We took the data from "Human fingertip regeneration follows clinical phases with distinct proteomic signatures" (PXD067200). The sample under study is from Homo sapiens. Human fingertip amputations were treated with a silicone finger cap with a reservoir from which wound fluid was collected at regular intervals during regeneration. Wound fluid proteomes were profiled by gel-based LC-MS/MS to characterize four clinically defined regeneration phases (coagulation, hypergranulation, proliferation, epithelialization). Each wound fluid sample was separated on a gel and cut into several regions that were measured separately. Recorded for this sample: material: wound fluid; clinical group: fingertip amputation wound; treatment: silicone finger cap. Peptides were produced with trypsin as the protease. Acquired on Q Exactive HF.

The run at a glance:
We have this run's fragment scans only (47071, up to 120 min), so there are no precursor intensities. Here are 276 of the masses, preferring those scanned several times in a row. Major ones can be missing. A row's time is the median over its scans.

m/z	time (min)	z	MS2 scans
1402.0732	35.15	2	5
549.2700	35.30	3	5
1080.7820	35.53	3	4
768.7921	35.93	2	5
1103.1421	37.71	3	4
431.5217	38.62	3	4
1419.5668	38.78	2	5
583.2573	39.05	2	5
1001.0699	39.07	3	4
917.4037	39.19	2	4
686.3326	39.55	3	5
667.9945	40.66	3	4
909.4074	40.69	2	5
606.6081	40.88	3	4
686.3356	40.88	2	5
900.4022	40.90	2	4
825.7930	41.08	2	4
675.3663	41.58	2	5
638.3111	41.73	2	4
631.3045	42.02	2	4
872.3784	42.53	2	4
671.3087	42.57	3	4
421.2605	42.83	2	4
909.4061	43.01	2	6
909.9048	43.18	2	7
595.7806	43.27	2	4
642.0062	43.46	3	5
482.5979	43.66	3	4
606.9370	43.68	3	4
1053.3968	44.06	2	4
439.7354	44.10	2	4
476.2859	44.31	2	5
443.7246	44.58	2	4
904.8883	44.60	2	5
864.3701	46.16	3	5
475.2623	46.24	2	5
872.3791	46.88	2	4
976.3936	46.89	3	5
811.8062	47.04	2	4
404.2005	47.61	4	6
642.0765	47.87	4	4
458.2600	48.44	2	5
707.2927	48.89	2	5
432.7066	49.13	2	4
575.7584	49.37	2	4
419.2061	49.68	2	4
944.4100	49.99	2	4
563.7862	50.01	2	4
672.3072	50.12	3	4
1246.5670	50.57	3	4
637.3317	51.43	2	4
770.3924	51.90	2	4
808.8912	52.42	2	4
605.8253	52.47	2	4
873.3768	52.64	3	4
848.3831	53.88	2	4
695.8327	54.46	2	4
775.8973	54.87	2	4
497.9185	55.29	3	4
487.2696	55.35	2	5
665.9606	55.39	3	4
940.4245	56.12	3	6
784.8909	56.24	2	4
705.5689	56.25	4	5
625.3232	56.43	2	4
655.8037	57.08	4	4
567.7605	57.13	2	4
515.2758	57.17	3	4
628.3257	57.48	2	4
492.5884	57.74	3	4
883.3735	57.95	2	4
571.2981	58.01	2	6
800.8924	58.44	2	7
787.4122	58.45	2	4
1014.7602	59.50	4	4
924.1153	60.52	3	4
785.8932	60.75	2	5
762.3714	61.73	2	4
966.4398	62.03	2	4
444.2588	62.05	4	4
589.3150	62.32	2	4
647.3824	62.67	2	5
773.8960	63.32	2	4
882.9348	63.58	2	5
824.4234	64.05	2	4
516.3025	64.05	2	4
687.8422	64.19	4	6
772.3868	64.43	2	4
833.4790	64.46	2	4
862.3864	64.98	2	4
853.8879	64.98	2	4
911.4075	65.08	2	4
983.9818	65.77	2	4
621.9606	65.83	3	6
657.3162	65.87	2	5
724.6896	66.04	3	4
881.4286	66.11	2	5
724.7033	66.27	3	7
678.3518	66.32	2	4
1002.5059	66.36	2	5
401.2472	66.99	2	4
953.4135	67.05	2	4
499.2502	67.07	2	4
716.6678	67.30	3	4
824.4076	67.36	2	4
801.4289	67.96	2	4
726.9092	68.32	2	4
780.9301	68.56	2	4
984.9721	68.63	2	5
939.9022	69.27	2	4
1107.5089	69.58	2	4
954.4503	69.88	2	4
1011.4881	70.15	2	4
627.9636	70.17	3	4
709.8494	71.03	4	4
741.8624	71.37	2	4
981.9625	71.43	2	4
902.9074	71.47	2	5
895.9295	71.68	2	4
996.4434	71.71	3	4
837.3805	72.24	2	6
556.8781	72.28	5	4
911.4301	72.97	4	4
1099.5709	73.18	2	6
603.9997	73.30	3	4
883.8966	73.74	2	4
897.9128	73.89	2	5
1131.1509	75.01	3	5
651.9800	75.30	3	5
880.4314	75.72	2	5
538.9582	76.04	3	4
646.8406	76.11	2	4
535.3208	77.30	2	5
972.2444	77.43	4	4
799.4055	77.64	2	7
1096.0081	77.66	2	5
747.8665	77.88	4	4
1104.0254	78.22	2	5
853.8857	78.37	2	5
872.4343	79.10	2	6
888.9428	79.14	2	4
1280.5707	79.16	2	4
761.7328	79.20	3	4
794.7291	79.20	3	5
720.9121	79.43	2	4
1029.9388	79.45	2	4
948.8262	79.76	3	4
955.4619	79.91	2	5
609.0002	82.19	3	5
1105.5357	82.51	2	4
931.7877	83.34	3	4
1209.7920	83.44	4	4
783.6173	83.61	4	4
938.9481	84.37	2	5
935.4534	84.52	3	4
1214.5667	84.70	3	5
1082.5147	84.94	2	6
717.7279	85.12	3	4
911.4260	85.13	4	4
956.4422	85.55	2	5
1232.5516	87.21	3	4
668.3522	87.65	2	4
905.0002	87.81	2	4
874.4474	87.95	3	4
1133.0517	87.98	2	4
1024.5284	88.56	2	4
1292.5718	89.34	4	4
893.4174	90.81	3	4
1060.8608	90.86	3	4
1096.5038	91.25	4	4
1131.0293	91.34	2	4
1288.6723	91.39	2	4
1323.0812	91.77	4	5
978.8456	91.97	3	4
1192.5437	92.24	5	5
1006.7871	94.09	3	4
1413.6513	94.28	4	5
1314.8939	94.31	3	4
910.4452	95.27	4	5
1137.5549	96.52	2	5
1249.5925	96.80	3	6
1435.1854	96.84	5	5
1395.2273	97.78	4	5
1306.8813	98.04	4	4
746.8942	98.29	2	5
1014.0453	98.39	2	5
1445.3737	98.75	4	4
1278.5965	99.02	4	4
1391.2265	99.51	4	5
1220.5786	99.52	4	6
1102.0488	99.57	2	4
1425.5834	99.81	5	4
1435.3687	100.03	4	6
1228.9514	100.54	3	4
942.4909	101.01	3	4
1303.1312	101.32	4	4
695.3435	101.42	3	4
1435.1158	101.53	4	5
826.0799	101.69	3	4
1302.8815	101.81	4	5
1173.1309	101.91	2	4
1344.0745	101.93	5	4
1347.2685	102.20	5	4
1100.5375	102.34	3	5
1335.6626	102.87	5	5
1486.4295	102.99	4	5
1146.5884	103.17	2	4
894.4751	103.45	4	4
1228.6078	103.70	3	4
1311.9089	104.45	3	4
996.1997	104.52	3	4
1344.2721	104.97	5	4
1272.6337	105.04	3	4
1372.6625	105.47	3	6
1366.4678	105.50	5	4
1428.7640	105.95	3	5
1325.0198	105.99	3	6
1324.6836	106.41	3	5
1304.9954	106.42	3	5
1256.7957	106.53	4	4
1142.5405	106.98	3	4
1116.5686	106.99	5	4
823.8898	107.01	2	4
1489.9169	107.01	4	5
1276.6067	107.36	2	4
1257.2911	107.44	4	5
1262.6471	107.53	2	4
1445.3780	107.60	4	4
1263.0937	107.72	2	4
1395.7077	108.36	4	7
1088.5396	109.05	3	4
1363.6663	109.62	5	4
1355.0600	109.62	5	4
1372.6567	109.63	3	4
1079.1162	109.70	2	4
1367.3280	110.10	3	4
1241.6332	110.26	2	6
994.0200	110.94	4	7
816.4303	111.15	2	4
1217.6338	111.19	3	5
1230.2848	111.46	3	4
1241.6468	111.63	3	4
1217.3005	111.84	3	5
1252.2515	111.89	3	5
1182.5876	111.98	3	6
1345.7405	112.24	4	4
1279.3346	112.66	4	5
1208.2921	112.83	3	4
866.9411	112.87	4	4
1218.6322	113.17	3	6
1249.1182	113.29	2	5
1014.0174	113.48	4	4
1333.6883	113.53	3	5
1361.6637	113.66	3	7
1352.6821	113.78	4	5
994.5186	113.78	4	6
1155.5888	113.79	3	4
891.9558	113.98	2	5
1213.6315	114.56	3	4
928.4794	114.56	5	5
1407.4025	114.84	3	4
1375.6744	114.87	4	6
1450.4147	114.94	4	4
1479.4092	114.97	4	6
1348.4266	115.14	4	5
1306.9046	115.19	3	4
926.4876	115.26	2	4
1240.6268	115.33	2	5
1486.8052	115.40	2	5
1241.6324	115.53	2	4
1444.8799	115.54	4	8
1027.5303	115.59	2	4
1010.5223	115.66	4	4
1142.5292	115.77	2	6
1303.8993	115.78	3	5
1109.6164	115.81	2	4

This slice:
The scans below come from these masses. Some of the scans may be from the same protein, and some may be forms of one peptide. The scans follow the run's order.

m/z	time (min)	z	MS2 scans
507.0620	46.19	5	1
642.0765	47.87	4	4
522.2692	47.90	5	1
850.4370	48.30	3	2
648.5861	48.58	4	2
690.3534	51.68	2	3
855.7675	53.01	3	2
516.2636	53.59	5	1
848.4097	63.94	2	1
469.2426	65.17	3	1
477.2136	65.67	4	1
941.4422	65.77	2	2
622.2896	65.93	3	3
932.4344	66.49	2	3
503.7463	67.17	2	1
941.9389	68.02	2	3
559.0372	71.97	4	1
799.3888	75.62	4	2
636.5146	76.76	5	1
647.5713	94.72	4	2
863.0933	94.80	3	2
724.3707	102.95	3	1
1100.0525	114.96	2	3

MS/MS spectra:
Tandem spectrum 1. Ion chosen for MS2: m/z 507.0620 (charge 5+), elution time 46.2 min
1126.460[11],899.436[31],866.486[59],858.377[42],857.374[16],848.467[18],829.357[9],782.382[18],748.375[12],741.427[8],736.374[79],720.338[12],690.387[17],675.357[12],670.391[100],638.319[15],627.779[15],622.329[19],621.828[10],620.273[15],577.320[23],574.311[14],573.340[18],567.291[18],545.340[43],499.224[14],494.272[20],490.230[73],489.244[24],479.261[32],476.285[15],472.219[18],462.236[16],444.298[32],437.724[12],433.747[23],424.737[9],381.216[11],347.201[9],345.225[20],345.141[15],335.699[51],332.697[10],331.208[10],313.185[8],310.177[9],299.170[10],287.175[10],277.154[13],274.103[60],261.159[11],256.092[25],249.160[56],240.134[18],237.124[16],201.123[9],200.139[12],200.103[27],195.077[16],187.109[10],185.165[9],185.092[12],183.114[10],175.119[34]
Leading candidate: KPVD[Dehydrated]EYKDC[Carbamidomethyl]HLAQVPSHTVVAR
Est. probability: 0.15
Alternatives: KPVDEYKD[Dehydrated]C[Carbamidomethyl]HLAQVPSHTVVAR - 0.15
The peaks do not settle the modification site.
Explained peaks (top candidate):
| m/z | ion |
|---|---|
| 736.374 | y(19)^3 |
| 866.486 | y(8) |
| 545.340 | y(5) |
| 175.119 | y(1) |
| 444.298 | y(4) |
| 433.747 | y(8)^2 |
| 345.225 | y(3) |
| 848.467 | y(8)-H2O |
| 627.779 | b(10)^2 |
| 574.311 | y(11)-NH3^2 |
| 299.170 | internal AQV |
| 332.697 | y(6)-H2O^2 |
| 424.737 | y(8)-H2O^2 |
| 313.185 | internal LAQ |

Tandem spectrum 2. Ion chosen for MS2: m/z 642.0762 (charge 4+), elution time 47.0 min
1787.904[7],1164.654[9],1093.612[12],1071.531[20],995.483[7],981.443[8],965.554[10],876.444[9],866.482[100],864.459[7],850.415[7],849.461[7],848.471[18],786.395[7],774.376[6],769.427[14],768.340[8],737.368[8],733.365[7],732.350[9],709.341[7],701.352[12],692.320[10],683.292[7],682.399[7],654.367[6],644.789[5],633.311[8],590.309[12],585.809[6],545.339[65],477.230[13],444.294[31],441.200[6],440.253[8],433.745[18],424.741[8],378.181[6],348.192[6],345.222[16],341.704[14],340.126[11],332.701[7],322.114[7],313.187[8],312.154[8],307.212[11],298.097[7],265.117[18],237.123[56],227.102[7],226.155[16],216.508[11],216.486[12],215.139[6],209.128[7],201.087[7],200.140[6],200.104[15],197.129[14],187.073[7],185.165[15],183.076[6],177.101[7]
Leading candidate: KPVDEYKDC[Carbamidomethyl]H[Oxidation]LAQVPSHTVVAR
Est. probability: 0.65
Explained peaks:
| m/z | ion |
|---|---|
| 866.482 | y(8) |
| 545.339 | y(5) |
| 444.294 | y(4) |
| 433.745 | y(8)^2 |
| 848.471 | y(8)-H2O |
| 226.155 | b(2) |
| 345.222 | y(3) |
| 200.104 | internal AQ |
| 769.427 | y(7) |
| 341.704 | y(6)^2 |
| 197.129 | internal PV |
| 1093.612 | y(10) |
| 307.212 | b(3)-H2O |
| 965.554 | y(9) |
| 692.320 | b(11)-H2O^2 |
| 732.350 | b(6) |
| 1164.654 | y(11) |
| 312.154 | internal PVD |
| 313.187 | internal LAQ |
| 440.253 | b(4) |
| 424.741 | y(8)-H2O^2 |
| 682.399 | y(6) |
| 332.701 | y(6)-H2O^2 |
| 850.415 | b(14)^2 |
| 849.461 | y(8)-NH3 |
| 709.341 | y(18)^3 |
| 209.128 | b(2)-NH3 |
| 441.200 | internal PVDE |
| 644.789 | b(10)^2 |

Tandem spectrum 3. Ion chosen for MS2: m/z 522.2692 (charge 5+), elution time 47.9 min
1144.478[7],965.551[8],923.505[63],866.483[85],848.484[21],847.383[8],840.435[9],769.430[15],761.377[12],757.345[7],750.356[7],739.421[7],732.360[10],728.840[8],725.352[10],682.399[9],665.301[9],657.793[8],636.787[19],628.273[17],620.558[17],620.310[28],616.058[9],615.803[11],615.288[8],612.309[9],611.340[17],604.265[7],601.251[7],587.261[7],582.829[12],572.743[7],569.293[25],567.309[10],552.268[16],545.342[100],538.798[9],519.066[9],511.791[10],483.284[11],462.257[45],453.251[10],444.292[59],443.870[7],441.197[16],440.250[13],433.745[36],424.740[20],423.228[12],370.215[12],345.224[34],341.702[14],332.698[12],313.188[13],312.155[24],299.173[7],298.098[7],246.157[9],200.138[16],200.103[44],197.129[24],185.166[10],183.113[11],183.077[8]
Leading candidate: KPVDEYK[Carboxymethyl]DC[Carbamidomethyl]HLAQVPSHTVVAR
Est. probability: 0.25
Explained peaks:
| m/z | ion |
|---|---|
| 545.342 | y(5) |
| 866.483 | y(8) |
| 444.292 | y(4) |
| 200.103 | internal AQ |
| 433.745 | y(8)^2 |
| 345.224 | y(3) |
| 569.293 | b(5) |
| 197.129 | internal PV |
| 312.155 | internal PVD |
| 424.740 | y(8)-H2O^2 |
| 552.268 | b(5)-NH3 |
| 441.197 | internal PVDE |
| 769.430 | y(7) |
| 341.702 | y(6)^2 |
| 440.250 | b(4) |
| 313.188 | internal LAQ |
| 582.829 | y(11)^2 |
| 332.698 | y(6)-H2O^2 |
| 423.228 | b(4)-NH3 |
| 483.284 | y(9)^2 |
| 732.360 | b(6) |
| 682.399 | y(6) |
| 246.157 | y(2) |
| 538.798 | y(10)-NH3^2 |
| 965.551 | y(9) |
| 604.265 | internal PVDEY |
| 299.173 | internal AQV |
| 298.098 | internal C[Carbamidomethyl]H |

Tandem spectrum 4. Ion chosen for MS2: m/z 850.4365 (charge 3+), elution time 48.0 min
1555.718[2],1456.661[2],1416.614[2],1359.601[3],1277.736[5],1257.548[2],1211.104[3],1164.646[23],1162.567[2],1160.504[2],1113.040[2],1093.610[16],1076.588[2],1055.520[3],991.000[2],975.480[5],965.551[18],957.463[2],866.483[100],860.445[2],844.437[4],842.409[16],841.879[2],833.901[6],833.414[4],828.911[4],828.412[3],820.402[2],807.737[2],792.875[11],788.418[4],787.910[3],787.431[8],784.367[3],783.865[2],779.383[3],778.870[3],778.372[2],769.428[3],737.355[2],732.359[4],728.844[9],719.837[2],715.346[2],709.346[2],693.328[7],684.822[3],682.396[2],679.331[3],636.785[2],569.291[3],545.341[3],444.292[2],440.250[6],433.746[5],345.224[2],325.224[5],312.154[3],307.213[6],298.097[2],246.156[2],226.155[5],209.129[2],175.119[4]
Leading candidate: KPVDEYKDC[Carbamidomethyl]HLAQVPSHTVVAR
Est. probability: 0.99
Explained peaks:
| m/z | ion |
|---|---|
| 866.483 | y(8) |
| 1164.646 | y(11) |
| 965.551 | y(9) |
| 1093.610 | y(10) |
| 842.409 | b(14)^2 |
| 792.875 | b(13)^2 |
| 728.844 | b(12)^2 |
| 693.328 | b(11)^2 |
| 833.901 | b(14)-NH3^2 |
| 307.213 | b(3)-H2O |
| 440.250 | b(4) |
| 975.480 | b(8) |
| 226.155 | b(2) |
| 1277.736 | y(12) |
| 325.224 | b(3) |
| 433.746 | y(8)^2 |
| 788.418 | y(14)^2 iso1 |
| 175.119 | y(1) |
| 844.437 | p-H2O^3 |
| 732.359 | b(6) |
| 833.414 | b(14)-H2O^2 |
| 784.367 | b(13)-NH3^2 |
| 1211.104 | y(21)^2 |
| 787.910 | y(14)^2 |
| 569.291 | b(5) |
| 769.428 | y(7) |
| 545.341 | y(5) |
| 684.822 | b(11)-NH3^2 |
| 1055.520 | y(18)^2 |
| 312.154 | internal PVD |
| 1113.040 | y(19)^2 |
| 1162.567 | y(20)^2 |
| 1456.661 | b(12) |
| 682.396 | y(6) |
| 783.865 | b(13)-H2O^2 |
| 298.097 | internal C[Carbamidomethyl]H |
| 1076.588 | y(10)-NH3 |
| 807.737 | y(21)^3 |
| 636.785 | b(10)^2 |
| 246.156 | y(2) |
| 444.292 | y(4) |
| 957.463 | b(8)-H2O |
| 719.837 | b(12)-H2O^2 |
| 345.224 | y(3) |
| 209.129 | b(2)-NH3 |
| 860.445 | b(7) |
| 991.000 | y(17)^2 |

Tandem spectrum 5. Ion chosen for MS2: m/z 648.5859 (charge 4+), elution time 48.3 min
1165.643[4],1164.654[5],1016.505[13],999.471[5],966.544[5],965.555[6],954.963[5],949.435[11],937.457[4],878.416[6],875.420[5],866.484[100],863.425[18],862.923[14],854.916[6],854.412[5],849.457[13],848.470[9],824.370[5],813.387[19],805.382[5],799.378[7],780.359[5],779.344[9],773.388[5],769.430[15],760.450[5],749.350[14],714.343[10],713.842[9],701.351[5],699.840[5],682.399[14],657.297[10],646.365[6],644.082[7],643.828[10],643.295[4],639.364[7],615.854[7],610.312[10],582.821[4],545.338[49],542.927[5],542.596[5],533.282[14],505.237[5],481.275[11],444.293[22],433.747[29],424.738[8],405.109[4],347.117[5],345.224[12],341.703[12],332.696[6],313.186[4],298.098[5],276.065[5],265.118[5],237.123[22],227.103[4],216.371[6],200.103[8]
Leading candidate: [Acetyl]-KPVDEYKDC[Carbamidomethyl]HLAQVPSHTVVAR
Est. probability: 0.15
Alternatives: K[Acetyl]PVDEYKDC[Carbamidomethyl]HLAQVPSHTVVAR - 0.10; KPVDEYK[Acetyl]DC[Carbamidomethyl]HLAQVPSHTVVAR - 0.10
The peaks do not settle the modification site.
Explained peaks (top candidate):
| m/z | ion |
|---|---|
| 866.484 | y(8) |
| 545.338 | y(5) |
| 433.747 | y(8)^2 |
| 444.293 | y(4) |
| 863.425 | b(14)^2 |
| 769.430 | y(7) |
| 682.399 | y(6) |
| 849.457 | y(8)-NH3 |
| 341.703 | y(6)^2 |
| 345.224 | y(3) |
| 714.343 | b(11)^2 |
| 848.470 | y(8)-H2O |
| 424.738 | y(8)-H2O^2 |
| 200.103 | internal AQ |
| 644.082 | p-H2O^4 |
| 639.364 | y(12)^2 |
| 965.555 | y(9) |
| 854.916 | b(14)-NH3^2 |
| 332.696 | y(6)-H2O^2 |
| 276.065 | internal DC[Carbamidomethyl] |
| 542.927 | b(13)^3 |
| 1164.654 | y(11) |
| 298.098 | internal C[Carbamidomethyl]H |
| 854.412 | b(14)-H2O^2 |
| 805.382 | b(13)-NH3^2 |
| 999.471 | b(8)-H2O |
| 313.186 | internal LAQ |
| 582.821 | y(11)^2 |

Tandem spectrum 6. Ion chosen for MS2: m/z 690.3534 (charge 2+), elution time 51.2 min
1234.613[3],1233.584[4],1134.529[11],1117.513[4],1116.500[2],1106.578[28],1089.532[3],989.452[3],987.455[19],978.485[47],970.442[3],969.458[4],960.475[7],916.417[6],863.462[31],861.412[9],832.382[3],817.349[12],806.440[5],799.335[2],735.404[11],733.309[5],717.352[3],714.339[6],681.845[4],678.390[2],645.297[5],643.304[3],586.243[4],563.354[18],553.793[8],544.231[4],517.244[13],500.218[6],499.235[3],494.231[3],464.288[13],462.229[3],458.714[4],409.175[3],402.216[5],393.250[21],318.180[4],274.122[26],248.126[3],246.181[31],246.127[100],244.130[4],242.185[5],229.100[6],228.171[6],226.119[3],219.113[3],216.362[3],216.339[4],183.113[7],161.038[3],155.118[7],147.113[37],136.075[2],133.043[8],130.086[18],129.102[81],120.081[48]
Leading candidate: C[Carbamidomethyl]LKDGAGDVAFVK
Est. probability: 0.99
Explained peaks:
| m/z | ion |
|---|---|
| 246.127 | a(2) |
| 129.102 | y(1)-H2O |
| 120.081 | F immonium |
| 978.485 | y(10) |
| 147.113 | y(1) |
| 246.181 | y(2) |
| 863.462 | y(9) |
| 1106.578 | y(11) |
| 274.122 | b(2) |
| 393.250 | y(3) |
| 987.455 | b(10) |
| 130.086 | y(1)-NH3 |
| 563.354 | y(5) |
| 517.244 | b(4) |
| 464.288 | y(4) |
| 817.349 | b(8) |
| 1134.529 | b(11) |
| 735.404 | y(7) |
| 553.793 | y(11)^2 |
| 133.043 | a(1) |
| 960.475 | y(10)-H2O |
| 228.171 | y(2)-H2O |
| 916.417 | b(9) |
| 500.218 | b(4)-NH3 |
| 645.297 | b(6) |
| 242.185 | internal LK |
| 806.440 | y(8) |
| 402.216 | b(3) |
| 458.714 | b(9)^2 |
| 1233.584 | b(12) |
| 969.458 | b(10)-H2O |
| 244.130 | internal KD |
| 681.845 | p-NH3^2 |
| 318.180 | internal VAF |
| 409.175 | b(8)^2 |
| 494.231 | b(10)^2 |
| 970.442 | b(10)-NH3 |
| 219.113 | internal AF |
| 499.235 | b(4)-H2O |
| 1116.500 | b(11)-H2O |
| 678.390 | y(6) |
| 799.335 | b(8)-H2O |

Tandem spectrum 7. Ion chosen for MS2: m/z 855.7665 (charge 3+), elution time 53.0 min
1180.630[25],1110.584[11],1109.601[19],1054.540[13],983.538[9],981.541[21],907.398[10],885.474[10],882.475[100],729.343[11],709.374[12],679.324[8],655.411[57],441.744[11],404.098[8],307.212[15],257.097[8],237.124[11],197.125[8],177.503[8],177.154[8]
Leading candidate: KPVDEYKDC[Carbamidomethyl]HLAQVPSH[Oxidation]TVVAR
Est. probability: 0.20
Alternatives: KPVDEYKDC[Carbamidomethyl]HLAQVP[Oxidation]SHTVVAR - 0.15
The peaks do not settle the modification site.
Explained peaks (top candidate):
| m/z | ion |
|---|---|
| 882.475 | y(8) |
| 1180.630 | y(11) |
| 981.541 | y(9) |
| 1109.601 | y(10) |
| 307.212 | b(3)-H2O |
| 441.744 | y(8)^2 |
| 197.125 | internal PV |

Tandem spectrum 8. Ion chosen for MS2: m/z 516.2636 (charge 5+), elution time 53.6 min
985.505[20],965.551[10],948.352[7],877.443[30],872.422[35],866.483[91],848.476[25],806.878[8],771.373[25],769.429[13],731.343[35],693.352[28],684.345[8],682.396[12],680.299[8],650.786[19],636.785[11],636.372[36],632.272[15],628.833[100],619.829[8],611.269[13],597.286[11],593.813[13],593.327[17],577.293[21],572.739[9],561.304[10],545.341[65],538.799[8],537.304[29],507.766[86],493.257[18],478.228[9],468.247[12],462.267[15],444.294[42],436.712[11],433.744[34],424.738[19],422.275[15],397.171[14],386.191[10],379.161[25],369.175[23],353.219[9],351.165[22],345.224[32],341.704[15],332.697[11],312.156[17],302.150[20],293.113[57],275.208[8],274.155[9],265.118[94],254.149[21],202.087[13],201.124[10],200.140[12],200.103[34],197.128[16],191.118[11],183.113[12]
Compared with scan 4, this peptide measures about 27.99 Da heavier. The peaks in common include scan 4's y(3), y(4), y(5), y(6), y(7), y(8), y(8)^2 and y(9). Moved by the same mass, divided by the ion's charge: scan 4's b(2) to 254.149, b(3) to 353.219, b(4) to 468.247, b(5) to 597.286, b(10)^2 to 650.786.
Leading candidate: K[Formyl]PVDEYKDC[Carbamidomethyl]HLAQVPSHTVVAR
Est. probability: 0.70
Alternatives: [Formyl]-KPVDEYKDC[Carbamidomethyl]HLAQVPSHTVVAR - 0.15
The peaks do not settle the modification site.
Explained peaks (top candidate):
| m/z | ion |
|---|---|
| 866.483 | y(8) |
| 545.341 | y(5) |
| 444.294 | y(4) |
| 433.744 | y(8)^2 |
| 345.224 | y(3) |
| 848.476 | y(8)-H2O |
| 254.149 | b(2) |
| 424.738 | y(8)-H2O^2 |
| 650.786 | b(10)^2 |
| 312.156 | internal PVD |
| 341.704 | y(6)^2 |
| 769.429 | y(7) |
| 682.396 | y(6) |
| 468.247 | b(4) |
| 597.286 | b(5) |
| 332.697 | y(6)-H2O^2 |
| 965.551 | y(9) |
| 353.219 | b(3) |
| 538.799 | y(10)-NH3^2 |
| 806.878 | b(13)^2 |

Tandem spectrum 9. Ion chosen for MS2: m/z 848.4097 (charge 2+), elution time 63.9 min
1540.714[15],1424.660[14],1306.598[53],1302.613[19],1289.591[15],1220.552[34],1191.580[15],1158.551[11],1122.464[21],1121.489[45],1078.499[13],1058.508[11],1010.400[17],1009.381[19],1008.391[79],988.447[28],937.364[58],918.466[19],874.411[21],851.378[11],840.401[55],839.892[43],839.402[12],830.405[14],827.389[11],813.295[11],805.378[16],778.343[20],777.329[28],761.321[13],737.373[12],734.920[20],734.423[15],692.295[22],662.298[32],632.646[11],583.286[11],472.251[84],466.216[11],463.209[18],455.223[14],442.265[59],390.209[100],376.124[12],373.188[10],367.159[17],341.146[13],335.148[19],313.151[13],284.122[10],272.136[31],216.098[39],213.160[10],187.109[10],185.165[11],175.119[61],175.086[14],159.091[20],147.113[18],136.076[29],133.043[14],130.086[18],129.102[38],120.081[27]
Leading candidate: RDQYELLC[Carbamidomethyl]LDNTR
Est. probability: 0.99
Explained peaks:
| m/z | ion |
|---|---|
| 390.209 | y(3) |
| 175.119 | y(1) |
| 840.401 | p-NH3^2 iso1 |
| 1306.598 | b(10) |
| 839.892 | p-NH3^2 |
| 272.136 | b(2) |
| 136.076 | Y immonium |
| 692.295 | b(5) |
| 874.411 | y(7)-NH3 |
| 778.343 | y(6) |
| 918.466 | b(7) |
| 805.378 | b(6) |
| 1191.580 | b(9) |
| 1289.591 | b(10)-NH3 |
| 133.043 | C(cam) immonium |
| 1424.660 | y(11) |
| 761.321 | y(6)-NH3 |
| 1078.499 | b(8) |
| 839.402 | p-H2O^2 |
| 373.188 | y(3)-NH3 |

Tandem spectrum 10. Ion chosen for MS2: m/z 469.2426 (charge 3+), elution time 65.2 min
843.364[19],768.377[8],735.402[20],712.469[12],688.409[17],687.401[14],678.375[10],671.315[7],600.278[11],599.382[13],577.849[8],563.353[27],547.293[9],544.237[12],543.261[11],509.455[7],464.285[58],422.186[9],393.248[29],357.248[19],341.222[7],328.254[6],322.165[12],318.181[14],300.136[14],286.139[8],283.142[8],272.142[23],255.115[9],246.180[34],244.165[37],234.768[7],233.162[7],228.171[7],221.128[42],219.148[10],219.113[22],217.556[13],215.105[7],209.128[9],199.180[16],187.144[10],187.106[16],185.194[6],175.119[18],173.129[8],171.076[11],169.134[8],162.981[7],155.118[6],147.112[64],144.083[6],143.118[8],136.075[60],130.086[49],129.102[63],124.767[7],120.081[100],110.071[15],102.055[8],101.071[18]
Against scan 6, this peptide measures about 26.01 Da heavier. The peaks in common include scan 6's y(1), y(2), y(3), y(4), y(5), y(6) and y(7). Moved by the same mass, divided by the ion's charge: scan 6's b(2) to 300.136, b(4) to 543.261, b(6) to 671.315, b(8) to 843.364, b(8)^2 to 422.186.
Leading candidate: [Delta:H(2)C(2)]-C[Carbamidomethyl]LKDGAGDVAFVK
Est. probability: 0.85
Explained peaks:
| m/z | ion |
|---|---|
| 120.081 | F immonium |
| 147.112 | y(1) |
| 129.102 | y(1)-H2O |
| 464.285 | y(4) |
| 130.086 | y(1)-NH3 |
| 246.180 | y(2) |
| 393.248 | y(3) |
| 563.353 | y(5) |
| 272.142 | a(2) |
| 219.113 | internal AF |
| 735.402 | y(7) |
| 843.364 | b(8) |
| 318.181 | internal VAF |
| 300.136 | b(2) |
| 600.278 | b(5) |
| 543.261 | b(4) |
| 678.375 | y(6) |
| 422.186 | b(8)^2 |
| 286.139 | internal DVA |
| 671.315 | b(6) |
| 228.171 | y(2)-H2O |

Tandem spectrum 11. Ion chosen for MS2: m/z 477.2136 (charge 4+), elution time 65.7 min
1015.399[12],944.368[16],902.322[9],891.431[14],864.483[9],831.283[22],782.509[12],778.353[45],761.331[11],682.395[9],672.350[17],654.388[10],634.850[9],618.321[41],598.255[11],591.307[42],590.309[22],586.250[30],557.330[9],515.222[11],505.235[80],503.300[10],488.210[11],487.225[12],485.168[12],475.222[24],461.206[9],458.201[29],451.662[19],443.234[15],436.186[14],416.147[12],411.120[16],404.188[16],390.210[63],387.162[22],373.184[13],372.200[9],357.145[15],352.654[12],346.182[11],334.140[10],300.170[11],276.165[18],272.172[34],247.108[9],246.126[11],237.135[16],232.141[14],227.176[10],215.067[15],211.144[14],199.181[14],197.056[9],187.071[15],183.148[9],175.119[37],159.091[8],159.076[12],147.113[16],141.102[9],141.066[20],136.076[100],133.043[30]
Against scan 9, the neutral mass is about 210.02 Da heavier. Shared peaks include that scan's y(1), y(3) and y(6). Shifted by that mass: that scan's b(5) to 902.322 (b(7) here), b(6) to 1015.399 (b(8) here).
Leading candidate: ADRDQYELLC[Carbamidomethyl]LDNTR plus an aluminium ion in place of three protons (+23.958 Da), site not determined
Est. probability: 0.90
Explained peaks:
| m/z | ion |
|---|---|
| 136.076 | Y immonium |
| 505.235 | y(4) |
| 390.210 | y(3) |
| 778.353 | y(6) |
| 618.321 | y(5) |
| 175.119 | y(1) |
| 133.043 | C(cam) immonium |
| 586.250 | b(5) |
| 458.201 | b(4) |
| 387.162 | internal DRD |
| 451.662 | b(7)^2 |
| 276.165 | y(2) |
| 187.071 | b(2) |
| 199.181 | internal LL-CO |
| 891.431 | y(7) |
| 373.184 | y(3)-NH3 |
| 1015.399 | b(8) |
| 487.225 | y(4)-H2O |
| 159.076 | a(2) |
| 761.331 | y(6)-NH3 |
| 488.210 | y(4)-NH3 |
| 515.222 | internal DRDQ |
| 227.176 | internal LL |
| 372.200 | y(3)-H2O |
| 902.322 | b(7) |

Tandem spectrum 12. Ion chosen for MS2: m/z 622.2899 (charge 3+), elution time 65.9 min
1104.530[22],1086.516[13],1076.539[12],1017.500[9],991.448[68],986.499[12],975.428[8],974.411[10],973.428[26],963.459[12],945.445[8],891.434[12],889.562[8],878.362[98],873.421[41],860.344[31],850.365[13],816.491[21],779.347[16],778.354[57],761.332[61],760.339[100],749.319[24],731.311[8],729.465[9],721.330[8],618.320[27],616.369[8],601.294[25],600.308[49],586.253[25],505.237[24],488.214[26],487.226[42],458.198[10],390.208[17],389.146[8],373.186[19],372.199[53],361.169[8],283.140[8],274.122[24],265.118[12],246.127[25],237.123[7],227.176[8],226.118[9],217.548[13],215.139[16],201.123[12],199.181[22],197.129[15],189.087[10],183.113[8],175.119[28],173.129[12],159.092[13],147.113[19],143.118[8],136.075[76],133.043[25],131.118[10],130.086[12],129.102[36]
Leading candidate: unknown

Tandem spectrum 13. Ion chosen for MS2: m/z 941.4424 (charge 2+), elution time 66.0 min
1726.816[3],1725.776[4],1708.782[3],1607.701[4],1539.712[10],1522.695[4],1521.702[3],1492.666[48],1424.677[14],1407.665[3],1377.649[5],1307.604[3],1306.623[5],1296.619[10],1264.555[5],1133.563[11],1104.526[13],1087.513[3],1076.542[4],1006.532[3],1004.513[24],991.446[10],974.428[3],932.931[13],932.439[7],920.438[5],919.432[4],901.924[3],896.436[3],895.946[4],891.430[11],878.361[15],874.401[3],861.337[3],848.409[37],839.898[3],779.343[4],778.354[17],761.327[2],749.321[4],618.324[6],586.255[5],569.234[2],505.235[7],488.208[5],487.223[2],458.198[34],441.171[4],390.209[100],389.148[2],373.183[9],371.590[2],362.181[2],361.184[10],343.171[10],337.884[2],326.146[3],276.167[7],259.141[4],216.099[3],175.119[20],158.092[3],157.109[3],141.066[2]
Against scan 11, this peptide measures about 23.96 Da lighter. Shared peaks include scan 11's b(5), y(1), y(2), y(3), y(4), y(5), y(6) and y(7). Shifted by that mass: that scan's b(7) to 878.361, b(8) to 991.446.
Leading candidate: ADRDQYELLC[Carbamidomethyl]LDNTR
Est. probability: 0.99
Explained peaks:
| m/z | ion |
|---|---|
| 390.209 | y(3) |
| 1492.666 | b(12) |
| 848.409 | y(13)^2 |
| 458.198 | b(4) |
| 1004.513 | y(8) |
| 175.119 | y(1) |
| 778.354 | y(6) |
| 878.361 | b(7) |
| 1424.677 | y(11) |
| 1104.526 | b(9) |
| 932.931 | p-NH3^2 |
| 891.430 | y(7) |
| 1133.563 | y(9) |
| 991.446 | b(8) |
| 1539.712 | y(12) |
| 343.171 | b(3) |
| 1296.619 | y(10) |
| 373.183 | y(3)-NH3 |
| 932.439 | p-H2O^2 |
| 276.167 | y(2) |
| 505.235 | y(4) |
| 618.324 | y(5) |
| 1264.555 | b(10) |
| 586.255 | b(5) |
| 1377.649 | b(11) |
| 488.208 | y(4)-NH3 |
| 1522.695 | y(12)-NH3 |
| 441.171 | b(4)-NH3 |
| 749.321 | b(6) |
| 1076.542 | a(9) |
| 259.141 | y(2)-NH3 |
| 158.092 | y(1)-NH3 |
| 326.146 | b(3)-NH3 |
| 1407.665 | y(11)-NH3 |
| 974.428 | b(8)-NH3 |
| 874.401 | y(7)-NH3 |
| 1521.702 | y(12)-H2O |
| 861.337 | b(7)-NH3 |
| 157.109 | y(1)-H2O |
| 216.099 | internal NT |
| 1087.513 | b(9)-NH3 |
| 839.898 | y(13)-NH3^2 |
| 569.234 | b(5)-NH3 |
| 389.148 | internal C[Carbamidomethyl]LD |
| 761.327 | y(6)-NH3 |
| 487.223 | y(4)-H2O |

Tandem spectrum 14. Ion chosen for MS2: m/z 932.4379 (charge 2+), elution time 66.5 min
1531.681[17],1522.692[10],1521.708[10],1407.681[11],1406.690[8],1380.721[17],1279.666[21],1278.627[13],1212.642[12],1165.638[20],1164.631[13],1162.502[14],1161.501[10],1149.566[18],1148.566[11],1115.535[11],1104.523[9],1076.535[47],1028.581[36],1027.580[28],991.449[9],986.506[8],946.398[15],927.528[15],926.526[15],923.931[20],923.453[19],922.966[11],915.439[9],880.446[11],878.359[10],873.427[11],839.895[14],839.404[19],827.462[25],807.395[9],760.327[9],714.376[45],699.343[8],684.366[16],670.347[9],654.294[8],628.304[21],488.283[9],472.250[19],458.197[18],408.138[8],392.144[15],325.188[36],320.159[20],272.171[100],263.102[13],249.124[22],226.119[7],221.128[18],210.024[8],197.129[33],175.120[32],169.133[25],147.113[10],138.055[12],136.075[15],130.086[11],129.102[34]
Compared with scan 13, the neutral mass is about 18.01 Da lighter. Recurring here: scan 13's b(4), b(7), b(8), b(9) and y(1). Moved by the same mass: that scan's y(6) to 760.327, y(7) to 873.427, y(8) to 986.506, y(9) to 1115.535, y(10) to 1278.627.
Leading candidate: ADRDQYELLC[Carbamidomethyl]LD[Dehydrated]NTR
Est. probability: 0.60
Alternatives: ADRDQYELLC[Carbamidomethyl]LDNT[Dehydrated]R - 0.25
The peaks do not settle the modification site.
Explained peaks (top candidate):
| m/z | ion |
|---|---|
| 1076.535 | a(9) |
| 175.120 | y(1) |
| 923.931 | p-NH3^2 |
| 839.404 | y(13)^2 |
| 458.197 | b(4) |
| 136.075 | Y immonium |
| 1278.627 | y(10) |
| 1115.535 | y(9) |
| 873.427 | y(7) |
| 1521.708 | y(12) |
| 878.359 | b(7) |
| 1104.523 | b(9) |
| 760.327 | y(6) |
| 991.449 | b(8) |
| 1406.690 | y(11) |
| 986.506 | y(8) |

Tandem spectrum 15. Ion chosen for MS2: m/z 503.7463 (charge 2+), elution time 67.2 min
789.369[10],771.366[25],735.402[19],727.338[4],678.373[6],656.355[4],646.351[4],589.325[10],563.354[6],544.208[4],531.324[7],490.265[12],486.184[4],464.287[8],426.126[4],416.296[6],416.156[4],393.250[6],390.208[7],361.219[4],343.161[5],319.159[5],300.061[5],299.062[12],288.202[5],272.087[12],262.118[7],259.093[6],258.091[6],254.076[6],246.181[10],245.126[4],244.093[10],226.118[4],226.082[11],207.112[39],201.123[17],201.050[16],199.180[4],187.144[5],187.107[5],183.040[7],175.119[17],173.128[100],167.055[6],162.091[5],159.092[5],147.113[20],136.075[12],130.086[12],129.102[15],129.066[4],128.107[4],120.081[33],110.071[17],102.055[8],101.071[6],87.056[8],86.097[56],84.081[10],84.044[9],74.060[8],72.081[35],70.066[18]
Compared with scan 6, this peptide measures about 373.21 Da lighter. The peaks in common include that scan's y(1), y(2), y(3), y(4), y(5) and y(7). Moved by the same mass: that scan's b(6) to 272.087 (b(3) here).
Leading candidate: [Formyl]-DGAGDVAFVK
Est. probability: 0.65
Explained peaks:
| m/z | ion |
|---|---|
| 72.081 | V immonium |
| 120.081 | F immonium |
| 147.113 | y(1) |
| 735.402 | y(7) |
| 201.050 | b(2) |
| 129.102 | y(1)-H2O |
| 130.086 | y(1)-NH3 |
| 272.087 | b(3) |
| 246.181 | y(2) |
| 84.081 | K-NH3 immonium |
| 244.093 | a(3) |
| 464.287 | y(4) |
| 183.040 | b(2)-H2O |
| 393.250 | y(3) |
| 563.354 | y(5) |
| 254.076 | b(3)-H2O |
| 343.161 | internal AGDV |
| 426.126 | b(5)-H2O |

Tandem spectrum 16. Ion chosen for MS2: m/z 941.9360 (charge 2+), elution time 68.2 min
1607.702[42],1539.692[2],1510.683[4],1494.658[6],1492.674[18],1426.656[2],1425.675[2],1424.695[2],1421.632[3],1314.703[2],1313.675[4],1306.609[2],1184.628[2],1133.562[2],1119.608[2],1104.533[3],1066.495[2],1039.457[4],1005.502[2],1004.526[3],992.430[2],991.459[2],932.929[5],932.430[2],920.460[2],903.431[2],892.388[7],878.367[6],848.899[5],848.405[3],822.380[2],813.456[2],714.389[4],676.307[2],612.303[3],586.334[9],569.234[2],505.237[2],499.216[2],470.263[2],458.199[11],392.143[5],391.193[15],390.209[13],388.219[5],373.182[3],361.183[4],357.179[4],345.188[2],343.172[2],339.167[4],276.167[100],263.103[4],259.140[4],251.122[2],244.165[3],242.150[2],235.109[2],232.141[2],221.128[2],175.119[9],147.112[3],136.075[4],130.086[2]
Against scan 13, the neutral mass is about 0.99 Da heavier. Shared peaks include scan 13's b(3), b(4), b(7), b(9), b(12), y(1) and y(2). Shifted by that mass, divided by the ion's charge: scan 13's y(3) to 391.193, y(8) to 1005.502, y(11) to 1425.675, y(13)^2 to 848.899.
Leading candidate: ADRDQYELLC[Carbamidomethyl]LDN[Deamidated]TR
Est. probability: 0.98
Explained peaks:
| m/z | ion |
|---|---|
| 276.167 | y(2) |
| 1607.702 | b(13) |
| 1492.674 | b(12) |
| 391.193 | y(3) |
| 458.199 | b(4) |
| 175.119 | y(1) |
| 878.367 | b(7) |
| 848.899 | y(13)^2 |
| 932.929 | p-H2O^2 |
| 259.140 | y(2)-NH3 |
| 136.075 | Y immonium |
| 373.182 | y(3)-H2O |
| 1104.533 | b(9) |
| 343.172 | b(3) |
| 1005.502 | y(8) |
| 569.234 | b(5)-NH3 |
| 1425.675 | y(11) |

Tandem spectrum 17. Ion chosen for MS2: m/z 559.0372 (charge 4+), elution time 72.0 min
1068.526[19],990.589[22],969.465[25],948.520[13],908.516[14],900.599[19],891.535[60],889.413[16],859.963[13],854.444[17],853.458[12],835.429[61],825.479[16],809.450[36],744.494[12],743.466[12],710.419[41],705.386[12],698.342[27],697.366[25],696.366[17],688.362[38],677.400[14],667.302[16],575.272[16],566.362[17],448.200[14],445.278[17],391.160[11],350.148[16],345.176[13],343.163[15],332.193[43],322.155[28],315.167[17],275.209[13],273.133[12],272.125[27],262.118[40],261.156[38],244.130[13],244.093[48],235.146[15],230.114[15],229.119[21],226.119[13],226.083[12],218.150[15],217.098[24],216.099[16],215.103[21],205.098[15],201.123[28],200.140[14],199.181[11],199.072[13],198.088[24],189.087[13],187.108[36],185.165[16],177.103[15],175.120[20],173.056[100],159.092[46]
Leading candidate: DGAGDVAFVKHSTIFENLANK
Est. probability: 0.90
Explained peaks:
| m/z | ion |
|---|---|
| 173.056 | b(2) |
| 835.429 | y(7) |
| 244.093 | b(3) |
| 332.193 | y(3) |
| 261.156 | y(2) |
| 688.362 | y(6) |
| 272.125 | internal GDV |
| 445.278 | y(4) |
| 315.167 | y(3)-NH3 |
| 216.099 | a(3) |
| 343.163 | internal AGDV |
| 244.130 | y(2)-NH3 |
| 859.963 | y(15)^2 |
| 948.520 | y(8) |
| 226.083 | b(3)-H2O |
| 391.160 | internal FEN |

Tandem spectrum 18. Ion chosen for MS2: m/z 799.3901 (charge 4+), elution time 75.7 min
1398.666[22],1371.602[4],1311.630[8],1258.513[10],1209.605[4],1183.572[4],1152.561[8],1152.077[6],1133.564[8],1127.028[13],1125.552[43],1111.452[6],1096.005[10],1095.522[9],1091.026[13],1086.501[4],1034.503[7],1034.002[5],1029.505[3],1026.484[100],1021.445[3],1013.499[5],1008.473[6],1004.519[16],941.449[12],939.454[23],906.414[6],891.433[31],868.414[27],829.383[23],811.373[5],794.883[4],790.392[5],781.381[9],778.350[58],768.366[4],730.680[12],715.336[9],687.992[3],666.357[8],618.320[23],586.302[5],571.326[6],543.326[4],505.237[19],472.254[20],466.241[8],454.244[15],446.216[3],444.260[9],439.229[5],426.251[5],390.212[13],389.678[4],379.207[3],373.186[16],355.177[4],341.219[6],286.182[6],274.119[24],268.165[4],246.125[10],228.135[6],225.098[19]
Leading candidate: HSTIFENLANK[Carboxymethyl]ADRDQYELLC[Carbamidomethyl]LDNTR
Est. probability: 0.40
Explained peaks:
| m/z | ion |
|---|---|
| 778.350 | y(6) |
| 891.433 | y(7) |
| 618.320 | y(5) |
| 829.383 | b(7) |
| 225.098 | b(2) |
| 505.237 | y(4) |
| 1004.519 | y(8) |
| 373.186 | y(3)-NH3 |
| 390.212 | y(3) |
| 1127.028 | y(18)^2 |
| 941.449 | y(15)^2 |
| 1096.005 | b(18)^2 |
| 715.336 | b(6) |
| 1133.564 | y(9) |
| 1152.561 | b(19)^2 |
| 1034.503 | y(16)^2 |
| 228.135 | internal NL |
| 1013.499 | b(9) |
| 586.302 | b(5) |
| 811.373 | b(7)-H2O |
| 439.229 | b(4) |
| 389.678 | y(6)^2 |
| 794.883 | p-H2O^4 |
| 1183.572 | y(19)^2 |
| 446.216 | y(7)^2 |
| 687.992 | b(17)^3 |

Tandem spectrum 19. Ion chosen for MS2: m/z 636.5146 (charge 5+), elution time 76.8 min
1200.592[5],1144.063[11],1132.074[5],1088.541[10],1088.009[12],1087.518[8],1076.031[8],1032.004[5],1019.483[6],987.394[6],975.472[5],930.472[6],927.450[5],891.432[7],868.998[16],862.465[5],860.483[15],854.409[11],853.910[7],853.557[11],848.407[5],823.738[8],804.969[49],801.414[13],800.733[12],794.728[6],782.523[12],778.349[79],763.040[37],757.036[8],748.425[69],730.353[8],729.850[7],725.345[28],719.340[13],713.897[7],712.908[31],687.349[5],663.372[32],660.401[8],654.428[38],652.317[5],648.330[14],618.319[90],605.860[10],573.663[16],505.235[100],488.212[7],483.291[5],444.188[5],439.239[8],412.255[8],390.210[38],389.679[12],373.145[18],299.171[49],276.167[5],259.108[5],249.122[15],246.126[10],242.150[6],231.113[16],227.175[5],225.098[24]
Leading candidate: HSTIFENLANK[Trimethyl]ADRDQYELLC[Carbamidomethyl]LDNTR
Est. probability: 0.25
Explained peaks:
| m/z | ion |
|---|---|
| 505.235 | y(4) |
| 618.319 | y(5) |
| 778.349 | y(6) |
| 299.171 | internal NLA |
| 390.210 | y(3) |
| 225.098 | b(2) |
| 389.679 | y(6)^2 |
| 854.409 | b(21)^3 |
| 891.432 | y(7) |
| 488.212 | y(4)-NH3 |
| 848.407 | y(13)^2 |
| 276.167 | y(2) |

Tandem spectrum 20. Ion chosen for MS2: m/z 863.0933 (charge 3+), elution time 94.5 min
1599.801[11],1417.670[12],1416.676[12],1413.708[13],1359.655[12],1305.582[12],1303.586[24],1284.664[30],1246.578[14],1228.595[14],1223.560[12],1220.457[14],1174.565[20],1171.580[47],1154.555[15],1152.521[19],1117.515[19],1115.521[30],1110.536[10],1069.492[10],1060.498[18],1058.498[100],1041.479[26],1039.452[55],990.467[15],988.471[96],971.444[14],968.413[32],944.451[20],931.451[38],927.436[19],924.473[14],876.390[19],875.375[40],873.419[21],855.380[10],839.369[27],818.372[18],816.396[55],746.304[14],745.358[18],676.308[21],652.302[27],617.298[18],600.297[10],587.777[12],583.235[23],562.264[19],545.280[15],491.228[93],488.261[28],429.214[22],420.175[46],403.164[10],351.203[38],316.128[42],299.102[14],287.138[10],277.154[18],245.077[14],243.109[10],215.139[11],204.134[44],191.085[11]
Leading candidate: SMGGK[Carbamidomethyl]EDLIWELLNQAQEHFGK
Est. probability: 0.45
Alternatives: SMGGKE[Carbamidomethyl]DLIWELLNQAQEHFGK - 0.10; SMGGKED[Carbamidomethyl]LIWELLNQAQEHFGK - 0.05; SM[Carbamidomethyl]GGKEDLIWELLNQAQEHFGK - 0.05
The peaks do not settle the modification site.
Explained peaks (top candidate):
| m/z | ion |
|---|---|
| 1058.498 | y(9) |
| 988.471 | b(9) |
| 816.396 | y(7) |
| 1171.580 | y(10) |
| 204.134 | y(2) |
| 316.128 | internal WE |
| 875.375 | b(8) |
| 351.203 | y(3) |
| 1284.664 | y(11) |
| 488.261 | y(4) |
| 652.302 | b(11)^2 |
| 1041.479 | y(9)-NH3 |
| 1303.586 | b(11) |
| 429.214 | internal IWE |
| 1174.565 | b(10) |
| 944.451 | y(8) |
| 927.436 | y(8)-NH3 |
| 617.298 | y(5) |
| 745.358 | y(6) |
| 1154.555 | y(10)-NH3 |
| 971.444 | b(9)-NH3 |
| 245.077 | internal ED |
| 1413.708 | y(12) |
| 1417.670 | b(12) iso1 |
| 1416.676 | b(12) |
| 587.777 | b(10)^2 |
| 191.085 | a(2) |
| 1599.801 | y(13) |
| 243.109 | internal NQ |
| 1110.536 | b(19)-NH3^2 |

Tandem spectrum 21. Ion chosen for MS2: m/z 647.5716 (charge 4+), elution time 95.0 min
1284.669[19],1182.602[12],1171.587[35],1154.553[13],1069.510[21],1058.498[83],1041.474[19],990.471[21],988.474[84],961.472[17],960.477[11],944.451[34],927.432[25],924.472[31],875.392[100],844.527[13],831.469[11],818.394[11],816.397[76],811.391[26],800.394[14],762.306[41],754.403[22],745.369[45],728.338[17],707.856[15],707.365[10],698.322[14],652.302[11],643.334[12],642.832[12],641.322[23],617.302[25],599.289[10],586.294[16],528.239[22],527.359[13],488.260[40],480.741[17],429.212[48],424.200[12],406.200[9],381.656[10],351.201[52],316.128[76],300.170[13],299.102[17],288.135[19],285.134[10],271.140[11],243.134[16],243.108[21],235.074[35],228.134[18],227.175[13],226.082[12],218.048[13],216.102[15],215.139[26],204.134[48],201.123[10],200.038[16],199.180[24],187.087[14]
Leading candidate: SMGGK[Carbamidomethyl]EDLIWELLNQAQEHFGK
Est. probability: 0.35
Alternatives: [Carbamidomethyl]-SMGGKEDLIWELLNQAQEHFGK - 0.20; SMGGKE[Carbamidomethyl]DLIWELLNQAQEHFGK - 0.05; SMGGKED[Carbamidomethyl]LIWELLNQAQEHFGK - 0.05
The peaks do not settle the modification site.
Explained peaks (top candidate):
| m/z | ion |
|---|---|
| 875.392 | b(8) |
| 988.474 | b(9) |
| 1058.498 | y(9) |
| 816.397 | y(7) |
| 316.128 | internal WE |
| 351.201 | y(3) |
| 204.134 | y(2) |
| 429.212 | internal IWE |
| 745.369 | y(6) |
| 762.306 | b(7) |
| 488.260 | y(4) |
| 1171.587 | y(10) |
| 944.451 | y(8) |
| 215.139 | internal EL-CO |
| 617.302 | y(5) |
| 927.432 | y(8)-NH3 |
| 199.180 | internal LI-CO |
| 243.108 | internal NQ |
| 288.135 | internal WE-CO |
| 1041.474 | y(9)-NH3 |
| 1284.669 | y(11) |
| 228.134 | internal LN |
| 728.338 | y(6)-NH3 |
| 586.294 | y(10)^2 |
| 243.134 | internal EL |
| 800.394 | y(13)^2 |
| 227.175 | internal LI |
| 1154.553 | y(10)-NH3 |
| 300.170 | internal IW |
| 643.334 | y(11)^2 iso1 |
| 642.832 | y(11)^2 |
| 652.302 | b(11)^2 |
| 960.477 | a(9) |
| 381.656 | b(7)^2 |
| 707.365 | y(12)^2 |
| 599.289 | y(5)-H2O |
| 285.134 | internal HF |

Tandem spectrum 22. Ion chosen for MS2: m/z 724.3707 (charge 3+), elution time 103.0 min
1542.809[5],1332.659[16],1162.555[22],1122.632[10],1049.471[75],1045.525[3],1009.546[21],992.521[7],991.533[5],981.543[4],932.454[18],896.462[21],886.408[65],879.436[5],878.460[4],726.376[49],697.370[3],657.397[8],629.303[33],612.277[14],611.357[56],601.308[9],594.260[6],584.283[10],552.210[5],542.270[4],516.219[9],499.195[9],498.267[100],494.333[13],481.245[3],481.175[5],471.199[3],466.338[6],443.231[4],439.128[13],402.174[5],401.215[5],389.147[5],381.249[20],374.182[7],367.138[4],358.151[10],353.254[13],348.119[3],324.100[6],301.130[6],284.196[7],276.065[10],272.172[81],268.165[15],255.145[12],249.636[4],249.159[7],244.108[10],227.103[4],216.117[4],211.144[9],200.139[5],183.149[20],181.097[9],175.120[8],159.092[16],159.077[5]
Leading candidate: SAGWNIPIGLLYC[Carbamidomethyl]DLPEPR
Est. probability: 0.99
Explained peaks:
| m/z | ion |
|---|---|
| 498.267 | y(4) |
| 272.172 | y(2) |
| 1049.471 | y(8) |
| 886.408 | y(7) |
| 611.357 | y(5) |
| 726.376 | y(6) |
| 629.303 | b(6) |
| 1162.555 | y(9) |
| 896.462 | b(9) |
| 1009.546 | b(10) |
| 381.249 | internal IPIG |
| 183.149 | internal IP-CO |
| 159.092 | W immonium |
| 1332.659 | y(11) |
| 268.165 | internal PIG |
| 612.277 | b(6)-NH3 |
| 439.128 | internal YC[Carbamidomethyl]D |
| 494.333 | internal PIGLL |
| 255.145 | y(2)-NH3 |
| 276.065 | internal C[Carbamidomethyl]D |
| 1122.632 | b(11) |
| 358.151 | internal GWN |
| 244.108 | internal GW |
| 601.308 | a(6) |
| 516.219 | b(5) |
| 499.195 | b(5)-NH3 |
| 211.144 | internal IP |
| 657.397 | internal PIGLLY |
| 175.120 | y(1) |
| 374.182 | a(4) |
| 284.196 | internal IGL |
| 992.521 | b(10)-NH3 |
| 324.100 | internal YC[Carbamidomethyl] |
| 301.130 | internal WN |
| 552.210 | internal LYC[Carbamidomethyl]D |
| 879.436 | b(9)-NH3 |
| 402.174 | b(4) |
| 389.147 | internal C[Carbamidomethyl]DL |
| 401.215 | y(3) |
| 159.077 | b(2) |
| 1542.809 | y(13) |
| 991.533 | b(10)-H2O |
| 249.636 | y(4)^2 |
| 878.460 | b(9)-H2O |
| 227.103 | internal PE |
| 481.245 | y(4)-NH3 |

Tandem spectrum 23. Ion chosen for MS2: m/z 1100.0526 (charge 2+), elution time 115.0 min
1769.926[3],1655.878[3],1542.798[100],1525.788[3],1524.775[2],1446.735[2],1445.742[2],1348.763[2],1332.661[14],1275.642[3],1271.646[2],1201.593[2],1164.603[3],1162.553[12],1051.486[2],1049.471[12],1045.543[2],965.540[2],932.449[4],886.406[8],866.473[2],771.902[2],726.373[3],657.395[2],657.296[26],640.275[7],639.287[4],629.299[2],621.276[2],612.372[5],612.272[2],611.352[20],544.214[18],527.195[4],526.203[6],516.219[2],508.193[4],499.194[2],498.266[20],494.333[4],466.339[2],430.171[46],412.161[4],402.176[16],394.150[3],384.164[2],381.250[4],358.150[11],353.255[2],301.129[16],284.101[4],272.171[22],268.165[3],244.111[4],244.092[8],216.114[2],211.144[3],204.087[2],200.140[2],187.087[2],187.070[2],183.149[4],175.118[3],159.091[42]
Leading candidate: S[Formyl]AGWNIPIGLLYC[Carbamidomethyl]DLPEPR
Est. probability: 0.45
Alternatives: [Formyl]-SAGWNIPIGLLYC[Carbamidomethyl]DLPEPR - 0.40
The peaks do not settle the modification site.
Explained peaks (top candidate):
| m/z | ion |
|---|---|
| 1542.798 | y(13) |
| 430.171 | b(4) |
| 159.091 | W immonium |
| 657.296 | b(6) |
| 272.171 | y(2) |
| 611.352 | y(5) |
| 498.266 | y(4) |
| 544.214 | b(5) |
| 301.129 | internal WN |
| 402.176 | a(4) |
| 1332.661 | y(11) |
| 1162.553 | y(9) |
| 1049.471 | y(8) |
| 358.150 | internal GWN |
| 886.406 | y(7) |
| 244.092 | b(3) |
| 640.275 | b(6)-NH3 |
| 526.203 | b(5)-H2O |
| 183.149 | internal IP-CO |
| 381.250 | internal IPIG |
| 494.333 | internal PIGLL |
| 639.287 | b(6)-H2O |
| 412.161 | b(4)-H2O |
| 1275.642 | y(10) |
| 1655.878 | y(14) |
| 268.165 | internal PIG |
| 726.373 | y(6) |
| 211.144 | internal IP |
| 175.118 | y(1) |
| 1525.788 | y(13)-H2O iso1 |
| 1769.926 | y(15) |
| 187.070 | b(2) |
| 1446.735 | y(12) iso1 |
| 1445.742 | y(12) |
| 629.299 | a(6) |
| 516.219 | a(5) |
| 771.902 | y(13)^2 |
| 1524.775 | y(13)-H2O |
| 657.395 | internal PIGLLY |

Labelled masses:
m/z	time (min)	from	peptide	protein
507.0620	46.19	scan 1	KPVD[Dehydrated]EYKDC[Carbamidomethyl]HLAQVPSHTVVAR (only a guess)	TF, if the peptide is right
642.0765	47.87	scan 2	KPVDEYKDC[Carbamidomethyl]H[Oxidation]LAQVPSHTVVAR (uncertain)	TF, if the peptide is right
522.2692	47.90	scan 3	KPVDEYK[Carboxymethyl]DC[Carbamidomethyl]HLAQVPSHTVVAR (only a guess)	TF, if the peptide is right
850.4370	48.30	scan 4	KPVDEYKDC[Carbamidomethyl]HLAQVPSHTVVAR	TF
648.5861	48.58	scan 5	[Acetyl]-KPVDEYKDC[Carbamidomethyl]HLAQVPSHTVVAR (only a guess)	TF, if the peptide is right
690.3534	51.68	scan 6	C[Carbamidomethyl]LKDGAGDVAFVK	TF
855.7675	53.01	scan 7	KPVDEYKDC[Carbamidomethyl]HLAQVPSH[Oxidation]TVVAR (only a guess)	TF, if the peptide is right
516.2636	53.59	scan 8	K[Formyl]PVDEYKDC[Carbamidomethyl]HLAQVPSHTVVAR (site uncertain)	TF
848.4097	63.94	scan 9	RDQYELLC[Carbamidomethyl]LDNTR	TF
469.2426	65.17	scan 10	[Delta:H(2)C(2)]-C[Carbamidomethyl]LKDGAGDVAFVK	TF
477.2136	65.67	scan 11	ADRDQYELLC[Carbamidomethyl]LDNTR, carrying an aluminium ion in place of three protons (+23.958 Da) at an undetermined site	TF
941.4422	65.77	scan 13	ADRDQYELLC[Carbamidomethyl]LDNTR	TF
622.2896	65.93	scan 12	unknown	-
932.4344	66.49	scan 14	ADRDQYELLC[Carbamidomethyl]LD[Dehydrated]NTR (site uncertain)	TF
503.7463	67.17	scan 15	[Formyl]-DGAGDVAFVK (uncertain)	TF, if the peptide is right
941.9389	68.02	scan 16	ADRDQYELLC[Carbamidomethyl]LDN[Deamidated]TR	TF
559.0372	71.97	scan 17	DGAGDVAFVKHSTIFENLANK	TF
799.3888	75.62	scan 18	HSTIFENLANK[Carboxymethyl]ADRDQYELLC[Carbamidomethyl]LDNTR (only a guess)	TF, if the peptide is right
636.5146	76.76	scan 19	HSTIFENLANK[Trimethyl]ADRDQYELLC[Carbamidomethyl]LDNTR (only a guess)	TF, if the peptide is right
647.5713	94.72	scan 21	SMGGK[Carbamidomethyl]EDLIWELLNQAQEHFGK (only a guess)	TF, if the peptide is right
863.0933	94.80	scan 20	SMGGK[Carbamidomethyl]EDLIWELLNQAQEHFGK (only a guess)	TF, if the peptide is right
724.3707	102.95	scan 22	SAGWNIPIGLLYC[Carbamidomethyl]DLPEPR	TF
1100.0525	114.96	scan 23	S[Formyl]AGWNIPIGLLYC[Carbamidomethyl]DLPEPR (site uncertain)	TF

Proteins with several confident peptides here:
- Scans 4, 6, 8, 9, 10, 11, 13, 14, 16, 17, 22 and 23: 6 peptides of Serotransferrin (TF, P02787). These scans cover residues 144-162 and 213-273 of its 698 residues. Scans 1, 2, 3, 5, 7, 15, 18, 19, 20 and 21 may belong here too.